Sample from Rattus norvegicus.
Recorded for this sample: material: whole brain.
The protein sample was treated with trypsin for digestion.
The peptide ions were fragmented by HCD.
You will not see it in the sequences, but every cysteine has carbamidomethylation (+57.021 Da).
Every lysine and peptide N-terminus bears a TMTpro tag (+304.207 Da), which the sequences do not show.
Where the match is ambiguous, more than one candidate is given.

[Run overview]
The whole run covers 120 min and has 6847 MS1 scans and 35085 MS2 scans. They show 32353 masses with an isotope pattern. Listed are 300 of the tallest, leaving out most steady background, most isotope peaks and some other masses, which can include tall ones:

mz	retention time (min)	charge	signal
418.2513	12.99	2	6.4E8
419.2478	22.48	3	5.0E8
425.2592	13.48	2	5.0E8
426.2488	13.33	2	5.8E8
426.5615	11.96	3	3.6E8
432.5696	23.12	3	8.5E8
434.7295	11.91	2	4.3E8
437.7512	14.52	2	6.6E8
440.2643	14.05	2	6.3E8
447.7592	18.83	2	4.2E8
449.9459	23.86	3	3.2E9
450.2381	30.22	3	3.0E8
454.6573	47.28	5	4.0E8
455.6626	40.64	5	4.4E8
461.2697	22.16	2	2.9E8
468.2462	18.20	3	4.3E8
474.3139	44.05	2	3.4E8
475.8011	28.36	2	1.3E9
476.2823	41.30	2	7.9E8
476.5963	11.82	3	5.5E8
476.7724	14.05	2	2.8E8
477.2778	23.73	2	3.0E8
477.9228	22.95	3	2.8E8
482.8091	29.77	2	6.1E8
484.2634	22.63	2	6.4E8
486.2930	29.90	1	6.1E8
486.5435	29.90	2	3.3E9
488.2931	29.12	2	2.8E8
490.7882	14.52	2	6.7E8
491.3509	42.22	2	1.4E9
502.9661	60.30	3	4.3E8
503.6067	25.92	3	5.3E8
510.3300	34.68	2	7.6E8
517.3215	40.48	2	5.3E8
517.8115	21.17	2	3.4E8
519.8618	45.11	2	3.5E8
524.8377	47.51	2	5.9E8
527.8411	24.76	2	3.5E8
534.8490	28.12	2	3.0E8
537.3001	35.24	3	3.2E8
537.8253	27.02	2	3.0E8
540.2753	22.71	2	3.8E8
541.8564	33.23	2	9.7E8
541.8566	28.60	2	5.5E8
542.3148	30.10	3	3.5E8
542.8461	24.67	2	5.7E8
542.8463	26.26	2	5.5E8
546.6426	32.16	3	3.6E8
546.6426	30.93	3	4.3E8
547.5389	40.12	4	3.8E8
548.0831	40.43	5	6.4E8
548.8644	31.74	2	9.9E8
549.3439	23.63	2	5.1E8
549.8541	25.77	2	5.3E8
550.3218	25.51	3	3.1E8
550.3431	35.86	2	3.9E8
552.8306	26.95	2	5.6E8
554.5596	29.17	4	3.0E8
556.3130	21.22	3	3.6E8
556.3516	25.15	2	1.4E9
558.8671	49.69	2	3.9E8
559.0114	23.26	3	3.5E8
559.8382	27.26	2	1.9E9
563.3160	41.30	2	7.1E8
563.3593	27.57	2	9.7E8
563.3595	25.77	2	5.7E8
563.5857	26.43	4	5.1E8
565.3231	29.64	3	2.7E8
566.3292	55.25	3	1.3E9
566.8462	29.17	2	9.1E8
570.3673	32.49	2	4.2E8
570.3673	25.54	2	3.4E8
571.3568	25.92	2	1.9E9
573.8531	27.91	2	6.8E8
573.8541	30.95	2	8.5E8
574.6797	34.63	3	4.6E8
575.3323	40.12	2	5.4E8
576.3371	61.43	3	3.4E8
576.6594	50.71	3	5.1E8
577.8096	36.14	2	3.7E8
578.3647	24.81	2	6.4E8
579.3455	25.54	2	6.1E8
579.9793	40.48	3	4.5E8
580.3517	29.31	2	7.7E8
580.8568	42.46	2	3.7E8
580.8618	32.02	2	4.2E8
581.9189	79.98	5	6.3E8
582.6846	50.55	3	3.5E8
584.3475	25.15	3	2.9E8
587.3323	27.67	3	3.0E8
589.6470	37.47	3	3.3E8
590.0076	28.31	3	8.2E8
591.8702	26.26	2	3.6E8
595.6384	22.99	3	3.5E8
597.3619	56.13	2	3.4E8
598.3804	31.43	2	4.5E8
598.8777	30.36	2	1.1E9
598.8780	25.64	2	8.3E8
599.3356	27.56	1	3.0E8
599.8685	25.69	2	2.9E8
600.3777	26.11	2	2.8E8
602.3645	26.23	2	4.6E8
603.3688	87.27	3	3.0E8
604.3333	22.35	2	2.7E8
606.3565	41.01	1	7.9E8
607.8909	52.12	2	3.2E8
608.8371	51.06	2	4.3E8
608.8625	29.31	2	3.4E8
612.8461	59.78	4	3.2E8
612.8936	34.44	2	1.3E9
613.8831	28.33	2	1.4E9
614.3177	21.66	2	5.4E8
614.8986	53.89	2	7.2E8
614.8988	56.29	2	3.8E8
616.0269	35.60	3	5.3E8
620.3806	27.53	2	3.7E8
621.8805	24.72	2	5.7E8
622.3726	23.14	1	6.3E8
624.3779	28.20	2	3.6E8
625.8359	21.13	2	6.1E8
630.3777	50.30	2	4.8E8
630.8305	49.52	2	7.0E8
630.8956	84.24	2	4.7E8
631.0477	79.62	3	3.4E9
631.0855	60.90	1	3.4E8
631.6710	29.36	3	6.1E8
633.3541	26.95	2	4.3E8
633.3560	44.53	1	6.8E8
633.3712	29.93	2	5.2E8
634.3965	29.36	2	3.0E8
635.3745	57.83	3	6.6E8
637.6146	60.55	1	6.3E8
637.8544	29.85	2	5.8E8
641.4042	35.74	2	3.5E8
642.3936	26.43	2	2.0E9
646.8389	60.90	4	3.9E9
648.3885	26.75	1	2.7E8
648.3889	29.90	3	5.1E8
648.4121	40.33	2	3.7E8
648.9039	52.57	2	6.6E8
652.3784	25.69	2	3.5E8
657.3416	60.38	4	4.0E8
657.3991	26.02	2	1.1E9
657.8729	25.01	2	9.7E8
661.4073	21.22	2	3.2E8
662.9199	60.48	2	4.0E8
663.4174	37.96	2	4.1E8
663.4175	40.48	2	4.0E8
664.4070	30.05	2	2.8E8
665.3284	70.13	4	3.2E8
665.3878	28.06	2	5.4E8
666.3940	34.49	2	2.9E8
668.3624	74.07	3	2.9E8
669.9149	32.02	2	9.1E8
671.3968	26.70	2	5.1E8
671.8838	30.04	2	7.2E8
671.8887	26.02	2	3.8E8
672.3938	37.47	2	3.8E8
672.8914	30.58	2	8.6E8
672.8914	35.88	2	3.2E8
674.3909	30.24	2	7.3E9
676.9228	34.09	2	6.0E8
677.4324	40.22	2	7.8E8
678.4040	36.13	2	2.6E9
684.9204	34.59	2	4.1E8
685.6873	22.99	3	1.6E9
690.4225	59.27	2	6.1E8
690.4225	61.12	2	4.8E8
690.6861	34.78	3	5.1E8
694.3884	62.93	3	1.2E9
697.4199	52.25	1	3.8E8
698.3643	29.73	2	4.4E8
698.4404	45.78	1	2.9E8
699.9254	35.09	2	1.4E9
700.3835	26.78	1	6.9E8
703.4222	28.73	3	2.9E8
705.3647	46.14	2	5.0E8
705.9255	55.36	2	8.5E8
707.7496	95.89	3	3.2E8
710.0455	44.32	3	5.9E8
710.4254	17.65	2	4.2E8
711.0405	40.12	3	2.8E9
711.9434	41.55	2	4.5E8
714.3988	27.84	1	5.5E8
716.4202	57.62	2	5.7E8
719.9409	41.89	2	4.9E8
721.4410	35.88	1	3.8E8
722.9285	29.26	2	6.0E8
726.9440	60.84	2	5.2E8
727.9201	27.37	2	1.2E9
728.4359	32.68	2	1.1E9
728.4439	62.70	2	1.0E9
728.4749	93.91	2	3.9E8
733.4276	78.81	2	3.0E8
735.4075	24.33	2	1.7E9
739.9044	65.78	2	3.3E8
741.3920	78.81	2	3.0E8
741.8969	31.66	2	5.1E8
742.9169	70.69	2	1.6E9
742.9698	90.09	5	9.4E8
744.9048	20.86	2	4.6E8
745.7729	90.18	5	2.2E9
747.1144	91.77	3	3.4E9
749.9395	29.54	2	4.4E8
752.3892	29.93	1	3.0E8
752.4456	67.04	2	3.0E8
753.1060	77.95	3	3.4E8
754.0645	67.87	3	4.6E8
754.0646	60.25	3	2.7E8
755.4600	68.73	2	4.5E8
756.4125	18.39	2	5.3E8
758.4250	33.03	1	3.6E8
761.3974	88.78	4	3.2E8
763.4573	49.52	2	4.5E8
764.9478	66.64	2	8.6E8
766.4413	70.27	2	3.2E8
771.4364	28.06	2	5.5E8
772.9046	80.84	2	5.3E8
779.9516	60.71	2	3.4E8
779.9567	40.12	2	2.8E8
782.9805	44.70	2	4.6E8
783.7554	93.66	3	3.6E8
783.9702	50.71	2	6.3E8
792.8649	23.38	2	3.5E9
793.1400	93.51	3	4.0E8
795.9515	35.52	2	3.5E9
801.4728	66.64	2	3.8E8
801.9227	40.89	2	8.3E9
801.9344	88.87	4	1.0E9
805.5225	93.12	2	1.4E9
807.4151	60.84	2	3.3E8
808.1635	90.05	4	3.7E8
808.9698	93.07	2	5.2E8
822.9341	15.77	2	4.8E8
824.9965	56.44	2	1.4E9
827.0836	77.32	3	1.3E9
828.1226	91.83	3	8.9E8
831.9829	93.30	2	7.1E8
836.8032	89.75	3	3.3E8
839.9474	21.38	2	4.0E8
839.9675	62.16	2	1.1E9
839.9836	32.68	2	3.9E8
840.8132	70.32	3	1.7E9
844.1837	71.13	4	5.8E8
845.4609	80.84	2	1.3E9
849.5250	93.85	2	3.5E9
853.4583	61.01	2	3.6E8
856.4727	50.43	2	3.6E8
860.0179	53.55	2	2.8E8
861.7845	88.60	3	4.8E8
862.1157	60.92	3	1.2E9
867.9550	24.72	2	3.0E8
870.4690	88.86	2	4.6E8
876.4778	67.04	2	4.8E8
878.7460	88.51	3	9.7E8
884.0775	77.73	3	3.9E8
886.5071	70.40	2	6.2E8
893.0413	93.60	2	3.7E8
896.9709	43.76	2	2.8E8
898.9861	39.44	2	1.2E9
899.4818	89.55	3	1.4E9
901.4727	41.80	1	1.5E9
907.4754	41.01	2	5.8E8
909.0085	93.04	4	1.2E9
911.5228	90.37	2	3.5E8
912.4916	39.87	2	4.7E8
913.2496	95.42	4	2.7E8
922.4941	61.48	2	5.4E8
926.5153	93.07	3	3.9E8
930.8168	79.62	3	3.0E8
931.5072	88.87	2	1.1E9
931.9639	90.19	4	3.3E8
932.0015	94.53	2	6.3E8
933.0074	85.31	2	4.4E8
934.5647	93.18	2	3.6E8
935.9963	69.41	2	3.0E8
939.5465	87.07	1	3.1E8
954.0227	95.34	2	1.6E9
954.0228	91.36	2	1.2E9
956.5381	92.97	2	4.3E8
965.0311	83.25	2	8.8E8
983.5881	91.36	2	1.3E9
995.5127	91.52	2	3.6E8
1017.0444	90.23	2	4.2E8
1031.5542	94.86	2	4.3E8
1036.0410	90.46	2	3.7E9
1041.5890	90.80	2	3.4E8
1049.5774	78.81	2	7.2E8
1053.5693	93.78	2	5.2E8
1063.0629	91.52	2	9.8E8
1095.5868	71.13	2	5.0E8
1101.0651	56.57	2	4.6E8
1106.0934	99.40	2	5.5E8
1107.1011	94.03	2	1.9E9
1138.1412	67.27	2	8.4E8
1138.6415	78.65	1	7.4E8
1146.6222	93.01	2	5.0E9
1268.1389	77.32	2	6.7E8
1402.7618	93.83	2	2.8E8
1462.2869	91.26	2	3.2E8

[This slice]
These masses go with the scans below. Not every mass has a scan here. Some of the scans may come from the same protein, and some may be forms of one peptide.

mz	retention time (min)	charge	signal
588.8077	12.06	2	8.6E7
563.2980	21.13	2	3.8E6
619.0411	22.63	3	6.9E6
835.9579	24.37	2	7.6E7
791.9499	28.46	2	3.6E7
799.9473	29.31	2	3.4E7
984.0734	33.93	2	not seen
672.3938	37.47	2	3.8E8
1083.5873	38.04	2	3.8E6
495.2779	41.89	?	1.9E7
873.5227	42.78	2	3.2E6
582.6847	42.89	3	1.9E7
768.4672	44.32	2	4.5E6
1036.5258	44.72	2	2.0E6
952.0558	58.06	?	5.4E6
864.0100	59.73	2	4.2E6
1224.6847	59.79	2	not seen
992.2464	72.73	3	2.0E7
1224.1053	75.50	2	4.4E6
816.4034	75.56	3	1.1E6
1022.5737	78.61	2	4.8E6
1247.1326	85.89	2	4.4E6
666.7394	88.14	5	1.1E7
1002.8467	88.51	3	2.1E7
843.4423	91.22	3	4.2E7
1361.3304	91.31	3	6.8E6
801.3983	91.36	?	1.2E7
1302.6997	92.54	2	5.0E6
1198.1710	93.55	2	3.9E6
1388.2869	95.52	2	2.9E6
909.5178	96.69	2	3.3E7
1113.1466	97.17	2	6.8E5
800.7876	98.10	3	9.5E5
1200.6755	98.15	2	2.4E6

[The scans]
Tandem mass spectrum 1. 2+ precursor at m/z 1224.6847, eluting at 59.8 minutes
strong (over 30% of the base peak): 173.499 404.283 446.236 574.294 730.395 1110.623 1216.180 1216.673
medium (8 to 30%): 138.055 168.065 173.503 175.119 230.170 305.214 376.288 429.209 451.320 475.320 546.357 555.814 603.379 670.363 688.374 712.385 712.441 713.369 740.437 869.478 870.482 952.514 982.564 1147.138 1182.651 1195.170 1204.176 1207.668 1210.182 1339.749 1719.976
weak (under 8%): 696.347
Identified fragments: 175.119 y(1) +R, 446.236 y(4) +PSS, 730.395 y(6) +QR, 404.283 b(1) +V, 475.320 b(2) +A, 546.357 b(3) +A, 603.379 b(4) +G, 740.437 b(5) +H, 869.478 b(6) +E, 982.564 b(7) +L, 1110.623 b(8) +Q, 1207.668 b(9) +P, 429.209 y(4)-NH3, 712.385 y(6)-H2O, 713.369 y(6)-NH3, 376.288 a(1), 712.441 a(5), 1216.180 precursor-NH3++, 305.214 cleaved tag, 870.482 b(6) isotope, 1216.673 precursor-NH3++ isotope
Top hit: VAAGHELQPLAIVDQRPSSR
Conf.: 99%
Not ruled out: nothing close

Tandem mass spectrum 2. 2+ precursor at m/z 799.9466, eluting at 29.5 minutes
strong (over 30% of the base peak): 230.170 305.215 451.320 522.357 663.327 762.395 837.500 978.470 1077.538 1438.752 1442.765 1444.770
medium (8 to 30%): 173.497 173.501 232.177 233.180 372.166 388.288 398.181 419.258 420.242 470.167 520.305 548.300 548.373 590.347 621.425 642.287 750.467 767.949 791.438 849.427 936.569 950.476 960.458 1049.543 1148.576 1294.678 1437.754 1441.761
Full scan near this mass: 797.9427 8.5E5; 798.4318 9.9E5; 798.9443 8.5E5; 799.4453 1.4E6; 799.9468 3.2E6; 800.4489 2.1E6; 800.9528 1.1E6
Identified fragments: 451.320 y(1) +K, 522.357 y(2) +A, 621.425 y(3) +V, 750.467 y(4) +E, 837.500 y(5) +S, 936.569 y(6) +V, 419.258 b(1) +N, 548.300 b(2) +E, 663.327 b(3) +D, 762.395 b(4) +V, 849.427 b(5) +S, 978.470 b(6) +E, 1077.538 b(7) +V, 1148.576 b(8) +A, 960.458 b(6)-H2O, 520.305 a(2), 950.476 a(6), 1049.543 a(7), 791.438 precursor-NH3++, 305.215 cleaved tag
Top hit: NEDVSEVAK
Conf.: 99%
Not ruled out: nothing close

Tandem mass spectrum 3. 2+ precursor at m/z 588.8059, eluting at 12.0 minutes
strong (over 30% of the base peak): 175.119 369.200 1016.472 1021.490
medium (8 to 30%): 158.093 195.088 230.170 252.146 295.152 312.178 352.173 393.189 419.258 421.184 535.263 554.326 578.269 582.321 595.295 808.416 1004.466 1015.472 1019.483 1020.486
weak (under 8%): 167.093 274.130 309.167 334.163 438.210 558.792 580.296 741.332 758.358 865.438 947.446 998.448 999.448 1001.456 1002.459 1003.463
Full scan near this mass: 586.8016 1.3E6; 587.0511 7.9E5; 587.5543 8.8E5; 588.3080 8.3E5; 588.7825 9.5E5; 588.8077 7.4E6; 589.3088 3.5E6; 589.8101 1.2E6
Identified fragments: 175.119 y(1) +R, 312.178 y(2) +H, 369.200 y(3) +G, 595.295 y(5) +PE, 758.358 y(6) +Y, 419.258 b(1) +N, 582.321 b(2) +Y, 808.416 b(4) +PE, 865.438 b(5) +G, 158.093 y(1)-NH3, 295.152 y(2)-NH3, 352.173 y(3)-NH3, 578.269 y(5)-NH3, 741.332 y(6)-NH3, 554.326 a(2), 580.296 precursor-NH3++, 167.093 int. GH-CO, 195.088 int. GH, 421.184 int. PEGH
Top hit: NYPEGHR
Conf.: 99%
Not ruled out: nothing close

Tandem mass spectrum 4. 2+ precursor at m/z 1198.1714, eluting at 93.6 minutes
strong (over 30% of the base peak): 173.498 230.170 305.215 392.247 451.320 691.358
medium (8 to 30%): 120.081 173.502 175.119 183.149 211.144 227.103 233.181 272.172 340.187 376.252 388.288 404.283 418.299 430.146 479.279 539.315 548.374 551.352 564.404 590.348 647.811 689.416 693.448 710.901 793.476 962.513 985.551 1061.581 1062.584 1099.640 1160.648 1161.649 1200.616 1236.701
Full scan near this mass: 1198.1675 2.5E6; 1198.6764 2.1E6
Identified fragments: 451.320 y(1) +K, 564.404 y(2) +L, 693.448 y(3) +E, 985.551 y(5) +YE, 392.247 b(1) +S, 479.279 b(2) +S, 691.358 b(4) +PD, 962.513 b(7) +LTG, 1061.581 b(8) +V, 1160.648 b(9) +V, 305.215 cleaved tag, 1062.584 b(8) isotope, 1161.649 b(9) isotope
Top hit: SSPDLTGVVHIYEELK
Conf.: 99%
Not ruled out: nothing close

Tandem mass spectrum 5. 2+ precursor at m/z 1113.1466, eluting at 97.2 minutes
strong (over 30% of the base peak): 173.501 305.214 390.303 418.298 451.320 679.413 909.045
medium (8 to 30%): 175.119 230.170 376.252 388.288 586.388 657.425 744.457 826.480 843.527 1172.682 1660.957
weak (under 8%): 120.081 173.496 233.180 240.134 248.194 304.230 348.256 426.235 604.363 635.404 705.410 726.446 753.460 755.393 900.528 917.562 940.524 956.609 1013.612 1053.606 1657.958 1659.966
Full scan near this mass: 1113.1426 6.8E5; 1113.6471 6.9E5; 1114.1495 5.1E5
Identified fragments: 451.320 y(1) +K, 679.413 y(3) +PM, 826.480 y(4) +F, 940.524 y(5) +N, 1053.606 y(6) +I, 418.298 b(1) +L, 586.388 b(3) +PA, 657.425 b(4) +A, 744.457 b(5) +S, 843.527 b(6) +V, 956.609 b(7) +L, 1172.682 b(9) +TD, 726.446 b(5)-H2O, 390.303 a(1), 240.134 int. PAA, 426.235 int. PAASV, 120.081 Imm-F, 305.214 cleaved tag
Top hit: LPAASVLTDINFPMK
Conf.: 99%
Not ruled out: nothing close

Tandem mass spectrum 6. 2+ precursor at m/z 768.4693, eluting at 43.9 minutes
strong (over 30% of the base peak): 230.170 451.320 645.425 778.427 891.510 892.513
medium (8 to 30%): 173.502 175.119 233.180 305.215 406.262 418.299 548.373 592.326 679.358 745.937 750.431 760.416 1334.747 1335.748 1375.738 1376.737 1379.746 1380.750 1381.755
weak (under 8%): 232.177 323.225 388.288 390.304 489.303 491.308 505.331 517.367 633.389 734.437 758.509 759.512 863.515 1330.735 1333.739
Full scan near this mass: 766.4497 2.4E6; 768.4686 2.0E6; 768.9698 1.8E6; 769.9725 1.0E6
Identified fragments: 451.320 y(1) +K, 548.373 y(2) +P, 645.425 y(3) +P, 758.509 y(4) +L, 406.262 b(1) +T, 592.326 b(3) +GE, 679.358 b(4) +S, 778.427 b(5) +V, 891.510 b(6) +L, 760.416 b(5)-H2O, 750.431 a(5), 863.515 a(6), 305.215 cleaved tag
Top hit: TGESVLPPK
Conf.: 99%
Not ruled out: nothing close

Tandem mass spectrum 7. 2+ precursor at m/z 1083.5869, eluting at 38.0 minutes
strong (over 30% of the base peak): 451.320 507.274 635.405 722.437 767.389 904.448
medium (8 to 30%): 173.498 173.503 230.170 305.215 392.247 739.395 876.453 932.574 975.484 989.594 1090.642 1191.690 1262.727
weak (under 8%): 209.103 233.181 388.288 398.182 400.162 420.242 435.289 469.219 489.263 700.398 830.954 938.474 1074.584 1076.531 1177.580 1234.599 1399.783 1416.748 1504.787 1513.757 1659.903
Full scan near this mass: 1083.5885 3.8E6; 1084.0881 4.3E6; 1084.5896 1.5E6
Identified fragments: 451.320 y(1) +K, 635.405 y(3) +PS, 722.437 y(4) +S, 932.574 y(6) +PL, 989.594 y(7) +G, 1090.642 y(8) +T, 1191.690 y(9) +T, 1262.727 y(10) +A, 1399.783 y(11) +H, 700.398 y(11)++, 1659.903 y(13) +PY, 392.247 b(1) +S, 507.274 b(2) +D, 767.389 b(4) +PY, 904.448 b(5) +H, 975.484 b(6) +A, 1076.531 b(7) +T, 1177.580 b(8) +T, 1234.599 b(9) +G, 489.263 b(2)-H2O, 1513.757 b(12)-H2O, 739.395 a(4), 876.453 a(5), 1074.584 precursor-H2O++, 209.103 int. HA, 398.182 int. PYH, 469.219 int. PYHA, 305.215 cleaved tag
Top hit: SDPYHATTGPLSPSK
Conf.: 99%
Not ruled out: nothing close

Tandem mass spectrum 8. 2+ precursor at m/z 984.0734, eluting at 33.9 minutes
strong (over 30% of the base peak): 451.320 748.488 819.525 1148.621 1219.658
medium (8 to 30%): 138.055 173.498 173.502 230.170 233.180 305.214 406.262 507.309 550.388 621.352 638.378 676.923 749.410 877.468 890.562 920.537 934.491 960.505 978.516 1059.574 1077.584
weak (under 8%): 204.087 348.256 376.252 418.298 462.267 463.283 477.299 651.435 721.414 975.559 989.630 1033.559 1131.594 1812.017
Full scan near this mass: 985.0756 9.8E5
Identified fragments: 451.320 y(1) +K, 550.388 y(2) +V, 651.435 y(3) +T, 748.488 y(4) +P, 819.525 y(5) +A, 890.562 y(6) +A, 989.630 y(7) +V, 406.262 b(1) +T, 507.309 b(2) +T, 621.352 b(3) +N, 749.410 b(4) +Q, 877.468 b(5) +Q, 978.516 b(6) +T, 1077.584 b(7) +V, 1148.621 b(8) +A, 1219.658 b(9) +A, 960.505 b(6)-H2O, 1059.574 b(7)-H2O, 1131.594 b(8)-NH3, 721.414 a(4), 975.559 precursor-NH3++, 305.214 cleaved tag
Top hit: TTNQQTVAAPTVK
Conf.: 99%
Not ruled out: nothing close

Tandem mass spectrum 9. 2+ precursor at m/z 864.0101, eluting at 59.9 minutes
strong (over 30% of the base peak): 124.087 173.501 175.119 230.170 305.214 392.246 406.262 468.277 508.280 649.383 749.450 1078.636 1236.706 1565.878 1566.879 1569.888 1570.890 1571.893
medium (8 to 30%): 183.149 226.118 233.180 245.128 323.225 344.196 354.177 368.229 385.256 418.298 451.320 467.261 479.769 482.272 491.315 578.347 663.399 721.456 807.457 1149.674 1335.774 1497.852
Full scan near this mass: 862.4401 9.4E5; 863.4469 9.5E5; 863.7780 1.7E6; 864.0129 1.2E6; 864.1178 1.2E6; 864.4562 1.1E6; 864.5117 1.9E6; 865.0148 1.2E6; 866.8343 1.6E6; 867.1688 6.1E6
Identified fragments: 175.119 y(1) +R, 385.256 y(3) +PI, 1078.636 y(9), 1149.674 y(10) +A, 1236.706 y(11) +S, 1335.774 y(12) +V, 392.246 b(1) +S, 491.315 b(2) +V, 578.347 b(3) +S, 649.383 b(4) +A, 368.229 y(3)-NH3, 482.272 y(4)-NH3, 354.177 int. PQQ, 467.261 int. PQQI, 305.214 cleaved tag
Top hit: SVSAPQQIINPIR
Conf.: 99%
Not ruled out: nothing close

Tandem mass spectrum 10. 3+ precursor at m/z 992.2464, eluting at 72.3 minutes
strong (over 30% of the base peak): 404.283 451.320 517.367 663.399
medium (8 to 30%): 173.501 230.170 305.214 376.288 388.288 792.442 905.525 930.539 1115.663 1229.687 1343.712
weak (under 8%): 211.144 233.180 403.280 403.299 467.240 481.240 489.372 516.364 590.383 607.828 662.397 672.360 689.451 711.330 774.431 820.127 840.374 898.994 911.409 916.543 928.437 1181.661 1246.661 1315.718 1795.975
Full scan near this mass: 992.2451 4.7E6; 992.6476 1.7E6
Identified fragments: 451.320 y(1) +K, 663.399 y(3) +PD, 792.442 y(4) +E, 905.525 y(5) +L, 1115.663 y(7) +PI, 1229.687 y(17)++, 820.127 y(17)+++, 404.283 b(1) +V, 517.367 b(2) +I, 930.539 b(12)++, 774.431 y(4)-H2O, 376.288 a(1), 489.372 a(2), 211.144 int. IP, 481.240 int. PPTGQ, 305.214 cleaved tag
Top hit: VIPPTGQTEEAKPILEPDK
Conf.: 90%
Not ruled out: nothing close

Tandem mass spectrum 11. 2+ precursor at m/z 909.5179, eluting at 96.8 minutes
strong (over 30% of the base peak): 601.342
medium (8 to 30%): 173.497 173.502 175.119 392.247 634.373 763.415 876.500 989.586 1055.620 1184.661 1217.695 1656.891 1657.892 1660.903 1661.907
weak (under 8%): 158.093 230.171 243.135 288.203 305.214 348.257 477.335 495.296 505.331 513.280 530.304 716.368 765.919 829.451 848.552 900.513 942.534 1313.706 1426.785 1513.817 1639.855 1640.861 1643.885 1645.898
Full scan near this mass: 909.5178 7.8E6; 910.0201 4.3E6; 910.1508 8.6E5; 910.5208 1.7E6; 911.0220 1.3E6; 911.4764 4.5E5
Identified fragments: 175.119 y(1) +R, 288.203 y(2) +L, 530.304 y(4) +NQ, 601.342 y(5) +A, 716.368 y(6) +D, 829.451 y(7) +L, 942.534 y(8) +L, 1055.620 y(9) +L, 1184.661 y(10) +E, 1313.706 y(11) +E, 1426.785 y(12) +L, 392.247 b(1) +S, 505.331 b(2) +L, 634.373 b(3) +E, 763.415 b(4) +E, 876.500 b(5) +L, 989.586 b(6) +L, 1217.695 b(8) +LD, 158.093 y(1)-NH3, 513.280 y(4)-NH3, 1513.817 b(11)-NH3, 477.335 a(2), 900.513 precursor-H2O++, 243.135 int. LE, 305.214 cleaved tag
Top hit: SLEELLLDANQLR
Conf.: 99%
Not ruled out: nothing close

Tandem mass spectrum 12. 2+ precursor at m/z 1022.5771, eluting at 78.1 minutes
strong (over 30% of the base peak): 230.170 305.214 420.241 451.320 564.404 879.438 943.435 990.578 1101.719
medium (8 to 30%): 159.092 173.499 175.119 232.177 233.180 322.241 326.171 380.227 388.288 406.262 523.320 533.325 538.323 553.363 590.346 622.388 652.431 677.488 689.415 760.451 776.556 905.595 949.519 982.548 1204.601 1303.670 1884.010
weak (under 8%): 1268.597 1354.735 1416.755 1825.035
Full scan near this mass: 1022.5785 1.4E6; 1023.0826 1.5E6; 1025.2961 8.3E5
Identified fragments: 451.320 y(1) +K, 564.404 y(2) +I, 677.488 y(3) +L, 776.556 y(4) +V, 905.595 y(5) +E, 1101.719 y(7) +PV, 406.262 b(1) +T, 943.435 b(6), 1268.597 b(9) +PVE, 879.438 b(6)-CH4SO, 1204.601 b(9)-CH4SO, 1303.670 b(10)-CH4SO, 1416.755 b(11)-CH4SO, 990.578 precursor-CH4SO++, 326.171 int. PVE, 538.323 int. PVEVL, 305.214 cleaved tag
Top hit: TM(+15.99)STSDPVEVLIK
Conf.: 99%
Not ruled out: nothing close

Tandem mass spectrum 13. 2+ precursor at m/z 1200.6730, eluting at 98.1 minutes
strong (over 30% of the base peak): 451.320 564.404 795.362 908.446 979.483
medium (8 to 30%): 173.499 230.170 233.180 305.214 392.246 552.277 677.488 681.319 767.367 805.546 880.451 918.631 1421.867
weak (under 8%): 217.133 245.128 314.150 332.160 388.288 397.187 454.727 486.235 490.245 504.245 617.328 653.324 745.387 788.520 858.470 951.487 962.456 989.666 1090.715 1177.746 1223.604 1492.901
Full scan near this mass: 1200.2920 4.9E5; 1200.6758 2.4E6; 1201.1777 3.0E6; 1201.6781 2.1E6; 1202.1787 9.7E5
Identified fragments: 451.320 y(1) +K, 564.404 y(2) +L, 677.488 y(3) +L, 805.546 y(4) +Q, 918.631 y(5) +L, 989.666 y(6) +A, 1090.715 y(7) +T, 1177.746 y(8) +S, 1421.867 y(10) +PF, 1492.901 y(11) +A, 392.246 b(1) +S, 552.277 b(2) +C, 681.319 b(3) +E, 795.362 b(4) +N, 908.446 b(5) +L, 979.483 b(6) +A, 1223.604 b(8) +PF, 788.520 y(4)-NH3, 962.456 b(6)-NH3, 653.324 a(3), 767.367 a(4), 880.451 a(5), 951.487 a(6), 217.133 int. PF-CO, 245.128 int. PF, 314.150 int. PFS-H2O, 332.160 int. PFS, 504.245 int. PFSTA, 617.328 int. PFSTAL, 305.214 cleaved tag
Top hit: SCENLAPFSTALQLLK
Conf.: 99%
Not ruled out: nothing close

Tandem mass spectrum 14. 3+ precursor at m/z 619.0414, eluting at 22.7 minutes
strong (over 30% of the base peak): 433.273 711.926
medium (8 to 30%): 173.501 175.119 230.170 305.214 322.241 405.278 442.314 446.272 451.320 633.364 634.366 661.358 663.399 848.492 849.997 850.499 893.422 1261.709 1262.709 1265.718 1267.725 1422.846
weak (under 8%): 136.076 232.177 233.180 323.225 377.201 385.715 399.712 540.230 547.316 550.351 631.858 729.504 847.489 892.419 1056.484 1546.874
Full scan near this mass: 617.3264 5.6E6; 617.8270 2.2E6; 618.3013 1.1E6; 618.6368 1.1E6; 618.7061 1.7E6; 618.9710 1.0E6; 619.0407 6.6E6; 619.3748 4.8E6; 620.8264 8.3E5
Identified fragments: 451.320 y(1) +K, 442.314 y(2)++ +K, 550.351 y(4)++ +TD, 663.399 y(6)++ +PE, 1422.846 y(7) +P, 711.926 y(7)++, 433.273 b(1) +Q, 405.278 a(1), 540.230 int. PPETD, 305.214 cleaved tag
Top hit: QPPETDKK
Conf.: 99%
Not ruled out: nothing close

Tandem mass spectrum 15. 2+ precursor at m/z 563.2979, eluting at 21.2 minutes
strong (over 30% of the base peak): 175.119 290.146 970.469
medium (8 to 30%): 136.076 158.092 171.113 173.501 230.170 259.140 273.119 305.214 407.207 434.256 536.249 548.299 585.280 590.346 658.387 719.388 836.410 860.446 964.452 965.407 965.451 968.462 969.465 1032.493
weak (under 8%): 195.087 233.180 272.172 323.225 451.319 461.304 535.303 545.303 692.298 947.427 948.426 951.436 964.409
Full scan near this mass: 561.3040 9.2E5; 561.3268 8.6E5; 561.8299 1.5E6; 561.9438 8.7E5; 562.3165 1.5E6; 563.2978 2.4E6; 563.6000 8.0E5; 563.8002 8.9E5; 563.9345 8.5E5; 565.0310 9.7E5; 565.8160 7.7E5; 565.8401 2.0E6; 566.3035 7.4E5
Identified fragments: 175.119 y(1) +R, 407.207 y(3) +MT, 536.249 y(4) +E, 461.304 b(2) +GV, 590.346 b(3) +E, 719.388 b(4) +E, 158.092 y(1)-NH3, 259.140 y(2)-NH3, 305.214 cleaved tag
Top hit: GVEEMTR
Conf.: 95%
Not ruled out: nothing close

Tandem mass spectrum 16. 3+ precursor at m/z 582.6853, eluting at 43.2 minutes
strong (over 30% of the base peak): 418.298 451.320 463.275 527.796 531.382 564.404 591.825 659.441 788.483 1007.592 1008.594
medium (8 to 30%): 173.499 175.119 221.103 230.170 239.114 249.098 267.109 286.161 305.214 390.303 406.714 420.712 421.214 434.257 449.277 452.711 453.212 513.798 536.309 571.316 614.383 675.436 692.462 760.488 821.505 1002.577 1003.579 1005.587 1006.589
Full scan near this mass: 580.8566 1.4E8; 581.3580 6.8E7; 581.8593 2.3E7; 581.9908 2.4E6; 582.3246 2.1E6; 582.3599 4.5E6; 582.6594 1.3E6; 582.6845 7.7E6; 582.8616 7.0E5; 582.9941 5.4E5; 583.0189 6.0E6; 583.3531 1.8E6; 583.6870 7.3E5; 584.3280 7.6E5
Identified fragments: 451.320 y(1) +K, 564.404 y(2) +I, 692.462 y(3) +Q, 821.505 y(4) +E, 418.298 b(1) +I, 531.382 b(2) +L, 659.441 b(3) +Q, 788.483 b(4) +E, 463.275 b(5)++ +H, 527.796 b(6)++ +E, 591.825 b(7)++ +Q, 675.436 y(3)-NH3, 390.303 a(1), 760.488 a(4), 239.114 int. EH-CO, 249.098 int. EH-H2O, 267.109 int. EH, 305.214 cleaved tag
Top hit: ILQEHEQIK
Conf.: 99%
Not ruled out: nothing close

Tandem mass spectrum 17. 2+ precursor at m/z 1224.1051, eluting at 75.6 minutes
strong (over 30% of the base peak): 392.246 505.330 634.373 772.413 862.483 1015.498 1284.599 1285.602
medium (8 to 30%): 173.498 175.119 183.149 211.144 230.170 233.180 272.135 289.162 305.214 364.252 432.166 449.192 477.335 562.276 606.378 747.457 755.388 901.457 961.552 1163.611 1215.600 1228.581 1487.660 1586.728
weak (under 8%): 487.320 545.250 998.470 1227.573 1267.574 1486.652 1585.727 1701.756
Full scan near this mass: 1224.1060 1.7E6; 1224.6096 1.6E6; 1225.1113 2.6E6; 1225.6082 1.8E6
Identified fragments: 175.119 y(1) +R, 289.162 y(2) +N, 449.192 y(3) +C, 562.276 y(4) +L, 772.413 y(6) +PI, 901.457 y(7) +E, 1015.498 y(8) +N, 1227.573 y(10) +PD, 1284.599 y(11) +G, 1486.652 y(13) +SD, 1585.727 y(14) +V, 392.246 b(1) +S, 505.330 b(2) +I, 634.373 b(3) +E, 747.457 b(4) +L, 862.483 b(5) +D, 961.552 b(6) +V, 1163.611 b(8) +SD, 272.135 y(2)-NH3, 432.166 y(3)-NH3, 545.250 y(4)-NH3, 755.388 y(6)-NH3, 998.470 y(8)-NH3, 1267.574 y(11)-NH3, 487.320 b(2)-H2O, 364.252 a(1), 477.335 a(2), 606.378 a(3), 1215.600 precursor-NH3++, 183.149 int. PI-CO, 211.144 int. PI, 305.214 cleaved tag, 1228.581 y(10) isotope, 1285.602 y(11) isotope, 1487.660 y(13) isotope
Top hit: SIELDVSDGPDNEPILCNR
Conf.: 99%
Not ruled out: nothing close

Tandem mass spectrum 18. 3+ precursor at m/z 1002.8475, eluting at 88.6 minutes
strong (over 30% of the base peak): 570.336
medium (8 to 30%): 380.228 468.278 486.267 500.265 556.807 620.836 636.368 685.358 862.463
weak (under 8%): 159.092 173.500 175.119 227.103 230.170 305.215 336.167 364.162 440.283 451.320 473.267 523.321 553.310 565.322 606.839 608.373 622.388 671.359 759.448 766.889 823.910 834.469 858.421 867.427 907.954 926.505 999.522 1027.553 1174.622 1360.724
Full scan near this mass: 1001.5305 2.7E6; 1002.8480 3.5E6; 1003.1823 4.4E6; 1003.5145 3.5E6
Identified fragments: 175.119 y(1) +R, 570.336 y(5), 685.358 y(6) +D, 926.505 y(9) +GAL, 1027.553 y(10) +T, 1174.622 y(11) +F, 1360.724 y(13) +SV, 468.278 b(1) +Y, 636.368 b(3) +PA, 862.463 b(5) +PE, 999.522 b(6) +H, 500.265 b(6)++, 556.807 b(7)++ +L, 620.836 b(8)++ +Q, 766.889 b(10)++ +EY, 823.910 b(11)++ +N, 867.427 b(12)++ +S, 553.310 y(5)-NH3, 858.421 b(12)-H2O++, 907.954 b(13)-H2O++, 440.283 a(1), 608.373 a(3), 834.469 a(5), 227.103 int. PE, 364.162 int. PEH, 305.215 cleaved tag
Top hit: YPAPEHLQEYNSVFTGALDPGLQR
Conf.: 99%
Not ruled out: nothing close

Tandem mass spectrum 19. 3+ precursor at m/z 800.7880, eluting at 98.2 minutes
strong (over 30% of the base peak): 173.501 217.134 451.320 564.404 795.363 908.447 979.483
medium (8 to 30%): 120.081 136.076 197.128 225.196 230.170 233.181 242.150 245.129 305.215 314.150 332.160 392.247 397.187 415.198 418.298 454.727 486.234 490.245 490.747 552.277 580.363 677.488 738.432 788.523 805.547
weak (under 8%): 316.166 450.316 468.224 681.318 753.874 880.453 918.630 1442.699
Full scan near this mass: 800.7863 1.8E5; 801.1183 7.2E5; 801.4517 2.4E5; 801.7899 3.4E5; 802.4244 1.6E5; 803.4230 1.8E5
Same neutral mass as scan 13, at another charge and at about the same time. Recurring here: scan 13's b(4), b(5), b(6), y(1), y(2), y(3), y(4) and y(5).
Identified fragments: 451.320 y(1) +K, 564.404 y(2) +L, 677.488 y(3) +L, 805.547 y(4) +Q, 918.630 y(5) +L, 392.247 b(1) +S, 552.277 b(2) +C, 681.318 b(3) +E, 795.363 b(4) +N, 908.447 b(5) +L, 979.483 b(6) +A, 788.523 y(4)-NH3, 880.453 a(5), 217.134 int. PF-CO, 242.150 int. LQ, 245.129 int. PF, 314.150 int. PFS-H2O, 316.166 int. APF, 332.160 int. PFS, 120.081 Imm-F, 305.215 cleaved tag
Top hit: SCENLAPFSTALQLLK
Conf.: 99%
Not ruled out: nothing close

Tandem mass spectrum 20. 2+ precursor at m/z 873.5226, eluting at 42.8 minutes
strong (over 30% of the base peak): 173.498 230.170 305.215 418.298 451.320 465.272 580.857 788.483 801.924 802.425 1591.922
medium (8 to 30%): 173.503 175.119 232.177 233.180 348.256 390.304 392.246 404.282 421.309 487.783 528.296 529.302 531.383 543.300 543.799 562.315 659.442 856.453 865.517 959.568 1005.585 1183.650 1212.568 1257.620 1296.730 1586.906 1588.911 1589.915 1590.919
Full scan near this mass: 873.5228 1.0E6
The same neutral mass as scan 16, in a different charge state and at about the same time. Shared peaks include scan 16's b(1), b(2), b(3), b(4) and y(1).
Identified fragments: 451.320 y(1) +K, 418.298 b(1) +I, 531.383 b(2) +L, 659.442 b(3) +Q, 788.483 b(4) +E, 390.304 a(1), 305.215 cleaved tag
Top hit: ILQEHEQIK
Conf.: 98%
Not ruled out: nothing close

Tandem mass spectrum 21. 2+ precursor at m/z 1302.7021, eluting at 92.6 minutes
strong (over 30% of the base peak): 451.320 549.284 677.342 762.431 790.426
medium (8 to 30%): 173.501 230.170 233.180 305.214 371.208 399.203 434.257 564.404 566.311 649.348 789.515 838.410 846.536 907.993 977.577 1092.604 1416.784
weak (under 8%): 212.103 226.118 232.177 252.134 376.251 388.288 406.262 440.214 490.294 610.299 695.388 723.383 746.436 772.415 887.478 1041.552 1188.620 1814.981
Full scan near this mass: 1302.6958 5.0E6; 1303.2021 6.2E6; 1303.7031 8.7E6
Identified fragments: 451.320 y(1) +K, 564.404 y(2) +L, 789.515 y(4) +PQ, 846.536 y(5) +G, 977.577 y(6) +M, 1092.604 y(7) +D, 1416.784 y(10) +PNI, 1814.981 y(14), 907.993 y(14)++, 434.257 b(1) +E, 549.284 b(2) +D, 677.342 b(3) +Q, 790.426 b(4) +L, 887.478 b(5) +P, 1041.552 b(7) +PG, 1188.620 b(8) +F, 772.415 b(4)-H2O, 406.262 a(1), 649.348 a(3), 762.431 a(4), 212.103 int. PN, 226.118 int. PQ, 252.134 int. PPG, 399.203 int. PPGF, 440.214 int. PNID, 610.299 int. PPGFPN, 305.214 cleaved tag
Top hit: EDQLPPGFPNIDMGPQLK
Conf.: 99%
Not ruled out: nothing close

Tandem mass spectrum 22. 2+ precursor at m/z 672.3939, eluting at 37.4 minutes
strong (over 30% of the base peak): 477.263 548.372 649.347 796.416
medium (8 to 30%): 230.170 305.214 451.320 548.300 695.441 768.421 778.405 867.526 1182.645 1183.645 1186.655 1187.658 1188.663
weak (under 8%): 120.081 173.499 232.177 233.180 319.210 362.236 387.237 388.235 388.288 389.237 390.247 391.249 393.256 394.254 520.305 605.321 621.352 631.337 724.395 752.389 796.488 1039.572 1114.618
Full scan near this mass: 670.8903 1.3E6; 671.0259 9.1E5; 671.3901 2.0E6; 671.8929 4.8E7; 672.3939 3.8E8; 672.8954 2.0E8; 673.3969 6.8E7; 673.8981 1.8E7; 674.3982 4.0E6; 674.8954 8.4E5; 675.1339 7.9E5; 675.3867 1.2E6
Identified fragments: 451.320 y(1) +K, 548.372 y(2) +P, 695.441 y(3) +F, 796.488 y(4) +T, 362.236 b(1) +G, 548.300 b(3) +GE, 649.347 b(4) +T, 796.416 b(5) +F, 631.337 b(4)-H2O, 778.405 b(5)-H2O, 520.305 a(3), 621.352 a(4), 768.421 a(5), 120.081 Imm-F, 305.214 cleaved tag
Top hit: GGETFPK
Conf.: 70%
Not ruled out: GGEFTPK, probability 5%; other, probability 25%
The peaks leave doubt about the order of one residue pair.

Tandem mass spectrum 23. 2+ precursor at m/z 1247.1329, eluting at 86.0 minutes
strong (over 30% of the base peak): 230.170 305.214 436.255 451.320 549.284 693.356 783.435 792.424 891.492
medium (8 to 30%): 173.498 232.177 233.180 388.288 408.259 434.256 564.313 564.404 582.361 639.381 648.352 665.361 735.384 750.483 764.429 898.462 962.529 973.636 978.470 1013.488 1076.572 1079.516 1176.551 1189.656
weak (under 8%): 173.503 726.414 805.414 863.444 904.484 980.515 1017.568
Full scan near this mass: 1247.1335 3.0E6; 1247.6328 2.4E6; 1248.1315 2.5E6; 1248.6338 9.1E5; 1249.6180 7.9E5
Identified fragments: 451.320 y(1) +K, 582.361 y(2) +M, 639.381 y(3) +G, 726.414 y(4) +S, 783.435 y(5) +G, 898.462 y(6) +D, 1013.488 y(7) +D, 1176.551 y(8) +Y, 436.255 b(1) +M, 564.313 b(2) +Q, 693.356 b(3) +E, 792.424 b(4) +V, 891.492 b(5) +V, 962.529 b(6) +A, 1076.572 b(7) +N, 1189.656 b(8) +L, 408.259 a(1), 665.361 a(3), 764.429 a(4), 305.214 cleaved tag
Top hit: MQEVVANLQYDDGSGMK
Conf.: 99%
Not ruled out: nothing close

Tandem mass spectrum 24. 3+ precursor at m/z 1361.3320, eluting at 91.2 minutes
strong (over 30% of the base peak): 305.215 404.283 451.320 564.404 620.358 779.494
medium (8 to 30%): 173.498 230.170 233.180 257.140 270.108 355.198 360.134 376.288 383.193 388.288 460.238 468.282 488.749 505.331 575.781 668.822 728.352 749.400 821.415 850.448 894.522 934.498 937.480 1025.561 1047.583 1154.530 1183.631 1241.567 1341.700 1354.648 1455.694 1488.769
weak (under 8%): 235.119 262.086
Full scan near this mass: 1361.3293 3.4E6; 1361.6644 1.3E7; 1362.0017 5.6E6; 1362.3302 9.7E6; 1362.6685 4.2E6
Identified fragments: 451.320 y(1) +K, 564.404 y(2) +I, 779.494 y(4) +SQ, 894.522 y(5) +D, 1025.561 y(6) +M, 1183.631 y(8) +GT, 1341.700 y(10) +GT, 1488.769 y(11) +F, 404.283 b(1) +V, 505.331 b(2) +T, 620.358 b(3) +D, 749.400 b(4) +E, 850.448 b(5) +T, 937.480 b(6) +S, 1154.530 b(8) +GC, 1241.567 b(9) +S, 1354.648 b(10) +L, 1455.694 b(11) +T, 376.288 a(1), 235.119 int. HP, 262.086 int. TC, 270.108 int. PDG, 360.134 int. CAQ, 383.193 int. PDGL, 305.215 cleaved tag
Top hit: VTDETSGCSLTCAQFHPDGLIFGTGTMDSQIK
Conf.: 99%
Not ruled out: nothing close

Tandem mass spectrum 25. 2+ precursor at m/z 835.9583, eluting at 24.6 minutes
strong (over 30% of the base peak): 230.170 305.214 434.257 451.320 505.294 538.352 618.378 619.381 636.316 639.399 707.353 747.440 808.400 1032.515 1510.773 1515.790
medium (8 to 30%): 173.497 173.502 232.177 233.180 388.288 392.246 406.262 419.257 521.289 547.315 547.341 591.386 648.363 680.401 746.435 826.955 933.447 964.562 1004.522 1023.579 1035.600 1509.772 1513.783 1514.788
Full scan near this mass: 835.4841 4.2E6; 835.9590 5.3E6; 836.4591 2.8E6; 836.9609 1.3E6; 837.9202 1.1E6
Identified fragments: 451.320 y(1) +K, 538.352 y(2) +S, 639.399 y(3) +T, 964.562 y(6) +EPV, 1035.600 y(7) +A, 392.246 b(1) +S, 521.289 b(2) +E, 636.316 b(3) +D, 707.353 b(4) +A, 933.447 b(6) +EP, 1032.515 b(7) +V, 1004.522 a(7), 826.955 precursor-H2O++, 305.214 cleaved tag
Top hit: SEDAEPVTSK
Conf.: 95%
Not ruled out: nothing close

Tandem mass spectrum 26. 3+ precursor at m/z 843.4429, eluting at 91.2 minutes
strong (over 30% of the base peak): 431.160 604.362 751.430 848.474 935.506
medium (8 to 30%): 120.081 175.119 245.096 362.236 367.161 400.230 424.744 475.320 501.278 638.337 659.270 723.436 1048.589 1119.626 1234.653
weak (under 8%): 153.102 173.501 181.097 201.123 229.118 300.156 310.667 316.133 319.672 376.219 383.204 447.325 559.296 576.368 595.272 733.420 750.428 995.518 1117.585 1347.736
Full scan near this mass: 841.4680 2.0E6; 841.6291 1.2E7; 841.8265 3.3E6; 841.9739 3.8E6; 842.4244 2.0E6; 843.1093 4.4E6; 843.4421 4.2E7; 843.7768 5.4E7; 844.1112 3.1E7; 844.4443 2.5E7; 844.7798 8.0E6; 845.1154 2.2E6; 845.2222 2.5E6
Identified fragments: 175.119 y(1) +R, 400.230 y(3) +PQ, 501.278 y(4) +T, 638.337 y(5) +H, 319.672 y(5)++, 424.744 y(7)++ +PI, 935.506 y(8) +S, 1048.589 y(9) +L, 1119.626 y(10) +A, 1234.653 y(11) +D, 1347.736 y(12) +L, 362.236 b(1) +G, 475.320 b(2) +I, 604.362 b(3) +E, 751.430 b(4) +F, 995.518 b(6) +PM(+15.99), 383.204 y(3)-NH3, 310.667 y(5)-H2O++, 733.420 b(4)-H2O, 1117.585 b(8)-CH4SO, 447.325 a(2), 576.368 a(3), 723.436 a(4), 201.123 int. LS, 229.118 int. DL, 245.096 int. PM(+15.99), 300.156 int. ADL, 316.133 int. PM(+15.99)A, 431.160 int. PM(+15.99)AD, 659.270 int. PM(+15.99)ADLD, 120.081 Imm-F
Top hit: GIEFPM(+15.99)ADLDALSPIHTPQR
Conf.: 99%
Not ruled out: nothing close

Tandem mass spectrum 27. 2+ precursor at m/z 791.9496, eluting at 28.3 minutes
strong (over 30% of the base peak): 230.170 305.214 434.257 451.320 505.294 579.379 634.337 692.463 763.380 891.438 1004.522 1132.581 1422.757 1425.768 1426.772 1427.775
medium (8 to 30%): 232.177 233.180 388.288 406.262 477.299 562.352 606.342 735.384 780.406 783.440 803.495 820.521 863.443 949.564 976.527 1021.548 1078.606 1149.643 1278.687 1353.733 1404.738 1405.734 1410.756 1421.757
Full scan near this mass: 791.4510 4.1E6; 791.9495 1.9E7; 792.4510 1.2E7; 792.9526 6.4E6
Identified fragments: 451.320 y(1) +K, 579.379 y(2) +Q, 692.463 y(3) +L, 820.521 y(4) +Q, 949.564 y(5) +E, 1078.606 y(6) +E, 1149.643 y(7) +A, 434.257 b(1) +E, 505.294 b(2) +A, 634.337 b(3) +E, 763.380 b(4) +E, 891.438 b(5) +Q, 1004.522 b(6) +L, 1132.581 b(7) +Q, 562.352 y(2)-NH3, 803.495 y(4)-NH3, 406.262 a(1), 477.299 a(2), 606.342 a(3), 735.384 a(4), 863.443 a(5), 976.527 a(6), 783.440 precursor-NH3++, 305.214 cleaved tag
Top hit: EAEEQLQK
Conf.: 99%
Not ruled out: nothing close

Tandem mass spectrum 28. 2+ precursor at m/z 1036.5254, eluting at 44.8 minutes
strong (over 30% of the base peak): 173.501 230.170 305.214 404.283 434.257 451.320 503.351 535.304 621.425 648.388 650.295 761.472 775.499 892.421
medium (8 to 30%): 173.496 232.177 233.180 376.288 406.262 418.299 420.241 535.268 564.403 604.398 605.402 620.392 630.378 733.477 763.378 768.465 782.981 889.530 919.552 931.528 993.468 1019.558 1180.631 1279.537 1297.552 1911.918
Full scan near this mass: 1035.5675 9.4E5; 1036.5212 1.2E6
Identified fragments: 451.320 y(1) +K, 564.403 y(2) +L, 621.425 y(3) +G, 775.499 y(5) +PG, 919.552 y(7) +GS, 1180.631 y(9) +TC, 420.241 b(1) +D, 535.268 b(2) +D, 650.295 b(3) +D, 763.378 b(4) +L, 892.421 b(5) +E, 993.468 b(6) +T, 1297.552 b(9) +CGS, 604.398 y(3)-NH3, 1279.537 b(9)-H2O, 305.214 cleaved tag
Top hit: DDDLETCGSPGGLK
Conf.: 99%
Not ruled out: nothing close

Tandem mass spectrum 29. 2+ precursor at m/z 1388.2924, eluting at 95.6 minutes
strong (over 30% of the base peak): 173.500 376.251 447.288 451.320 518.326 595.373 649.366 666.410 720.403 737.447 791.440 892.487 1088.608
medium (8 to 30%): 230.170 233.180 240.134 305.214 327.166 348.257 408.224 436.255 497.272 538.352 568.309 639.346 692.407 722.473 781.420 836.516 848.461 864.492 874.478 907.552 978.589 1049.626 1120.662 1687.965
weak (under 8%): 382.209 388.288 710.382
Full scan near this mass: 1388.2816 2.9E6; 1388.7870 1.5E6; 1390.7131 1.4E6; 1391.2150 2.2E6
Identified fragments: 451.320 y(1) +K, 538.352 y(2) +S, 595.373 y(3) +G, 666.410 y(4) +A, 737.447 y(5) +A, 836.516 y(6) +V, 907.552 y(7) +A, 978.589 y(8) +A, 1049.626 y(9) +A, 1120.662 y(10) +A, 1687.965 y(17), 376.251 b(1) +A, 447.288 b(2) +A, 518.326 b(3) +A, 649.366 b(4) +M, 720.403 b(5) +A, 791.440 b(6) +A, 892.487 b(7) +T, 1088.608 b(9) +PV, 874.478 b(7)-H2O, 348.257 a(1), 692.407 a(5), 864.492 a(7), 240.134 int. PAA, 327.166 int. PAAS, 436.255 int. PVPAA, 497.272 int. PAASVA, 305.214 cleaved tag
Top hit: AAAMAATPVPAASVAAAAAAVAAGSK
Conf.: 99%
Not ruled out: nothing close

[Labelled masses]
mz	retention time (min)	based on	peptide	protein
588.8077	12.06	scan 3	NYPEGHR	Ndufv2
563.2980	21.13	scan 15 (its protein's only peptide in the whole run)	GVEEMTR	Dnajc16 (rests on one peptide)
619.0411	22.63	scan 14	QPPETDKK	Mtdh
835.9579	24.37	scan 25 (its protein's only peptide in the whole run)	SEDAEPVTSK	Enah (rests on one peptide)
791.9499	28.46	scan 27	EAEEQLQK	Plec
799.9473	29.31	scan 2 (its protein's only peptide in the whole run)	NEDVSEVAK	Slc6a4 (rests on one peptide)
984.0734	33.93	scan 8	TTNQQTVAAPTVK	Prrc2c
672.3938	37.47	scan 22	GGETFPK (uncertain)	-
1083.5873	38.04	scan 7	SDPYHATTGPLSPSK	Gja1
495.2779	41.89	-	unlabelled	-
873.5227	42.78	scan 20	ILQEHEQIK	Eif3a
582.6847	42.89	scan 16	ILQEHEQIK	Eif3a
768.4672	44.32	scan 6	TGESVLPPK	Prrc2c
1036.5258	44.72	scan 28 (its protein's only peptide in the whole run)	DDDLETCGSPGGLK	Lrfn2 (rests on one peptide)
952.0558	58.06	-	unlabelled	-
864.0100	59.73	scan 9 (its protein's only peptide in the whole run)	SVSAPQQIINPIR	Irs1 (rests on one peptide)
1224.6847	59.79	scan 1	VAAGHELQPLAIVDQRPSSR	Gja1
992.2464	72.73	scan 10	VIPPTGQTEEAKPILEPDK	Hyou1
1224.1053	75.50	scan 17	SIELDVSDGPDNEPILCNR	Plcl1
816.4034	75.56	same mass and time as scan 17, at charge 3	SIELDVSDGPDNEPILCNR	Plcl1
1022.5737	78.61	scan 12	TM(+15.99)STSDPVEVLIK	Mtdh
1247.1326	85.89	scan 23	MQEVVANLQYDDGSGMK	Ddb1
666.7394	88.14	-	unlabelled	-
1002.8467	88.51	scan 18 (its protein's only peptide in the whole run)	YPAPEHLQEYNSVFTGALDPGLQR	Washc1 (rests on one peptide)
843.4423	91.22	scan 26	GIEFPM(+15.99)ADLDALSPIHTPQR	Tom1l2
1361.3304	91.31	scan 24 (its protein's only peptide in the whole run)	VTDETSGCSLTCAQFHPDGLIFGTGTMDSQIK	Prpf19 (rests on one peptide)
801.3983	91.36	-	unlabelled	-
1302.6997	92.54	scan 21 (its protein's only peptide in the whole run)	EDQLPPGFPNIDMGPQLK	Ptprs (rests on one peptide)
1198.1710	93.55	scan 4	SSPDLTGVVHIYEELK	Tom1l2
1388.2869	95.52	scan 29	AAAMAATPVPAASVAAAAAAVAAGSK	Gucy1a2
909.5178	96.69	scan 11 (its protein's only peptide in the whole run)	SLEELLLDANQLR	Scrib (rests on one peptide)
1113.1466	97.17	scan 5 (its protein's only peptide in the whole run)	LPAASVLTDINFPMK	Adgrb3 (rests on one peptide)
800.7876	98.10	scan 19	SCENLAPFSTALQLLK	Aimp2
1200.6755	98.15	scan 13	SCENLAPFSTALQLLK	Aimp2

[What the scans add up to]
- Scans 1 and 7: 2 peptides of Gap junction alpha-1 protein (Gja1, P08050). These scans cover residues 244-258 and 347-366 of its 382 residues.
- Scans 4 and 26: 2 peptides of Target of myb1 like 2 membrane trafficking protein (Tom1l2, A0A8I5ZP70). These scans cover residues 130-145 and 148-167 of its 528 residues.
- Scans 6 and 8: 2 peptides of Proline-rich coiled-coil 2C (Prrc2c, A0ABK0LXS5). These scans cover residues 1108-1120 and 1513-1521 of its 2864 residues.
- Scans 12 and 14: 2 peptides of Protein LYRIC (Mtdh, Q9Z1W6). These scans cover residues 150-157 and 491-503 of its 581 residues.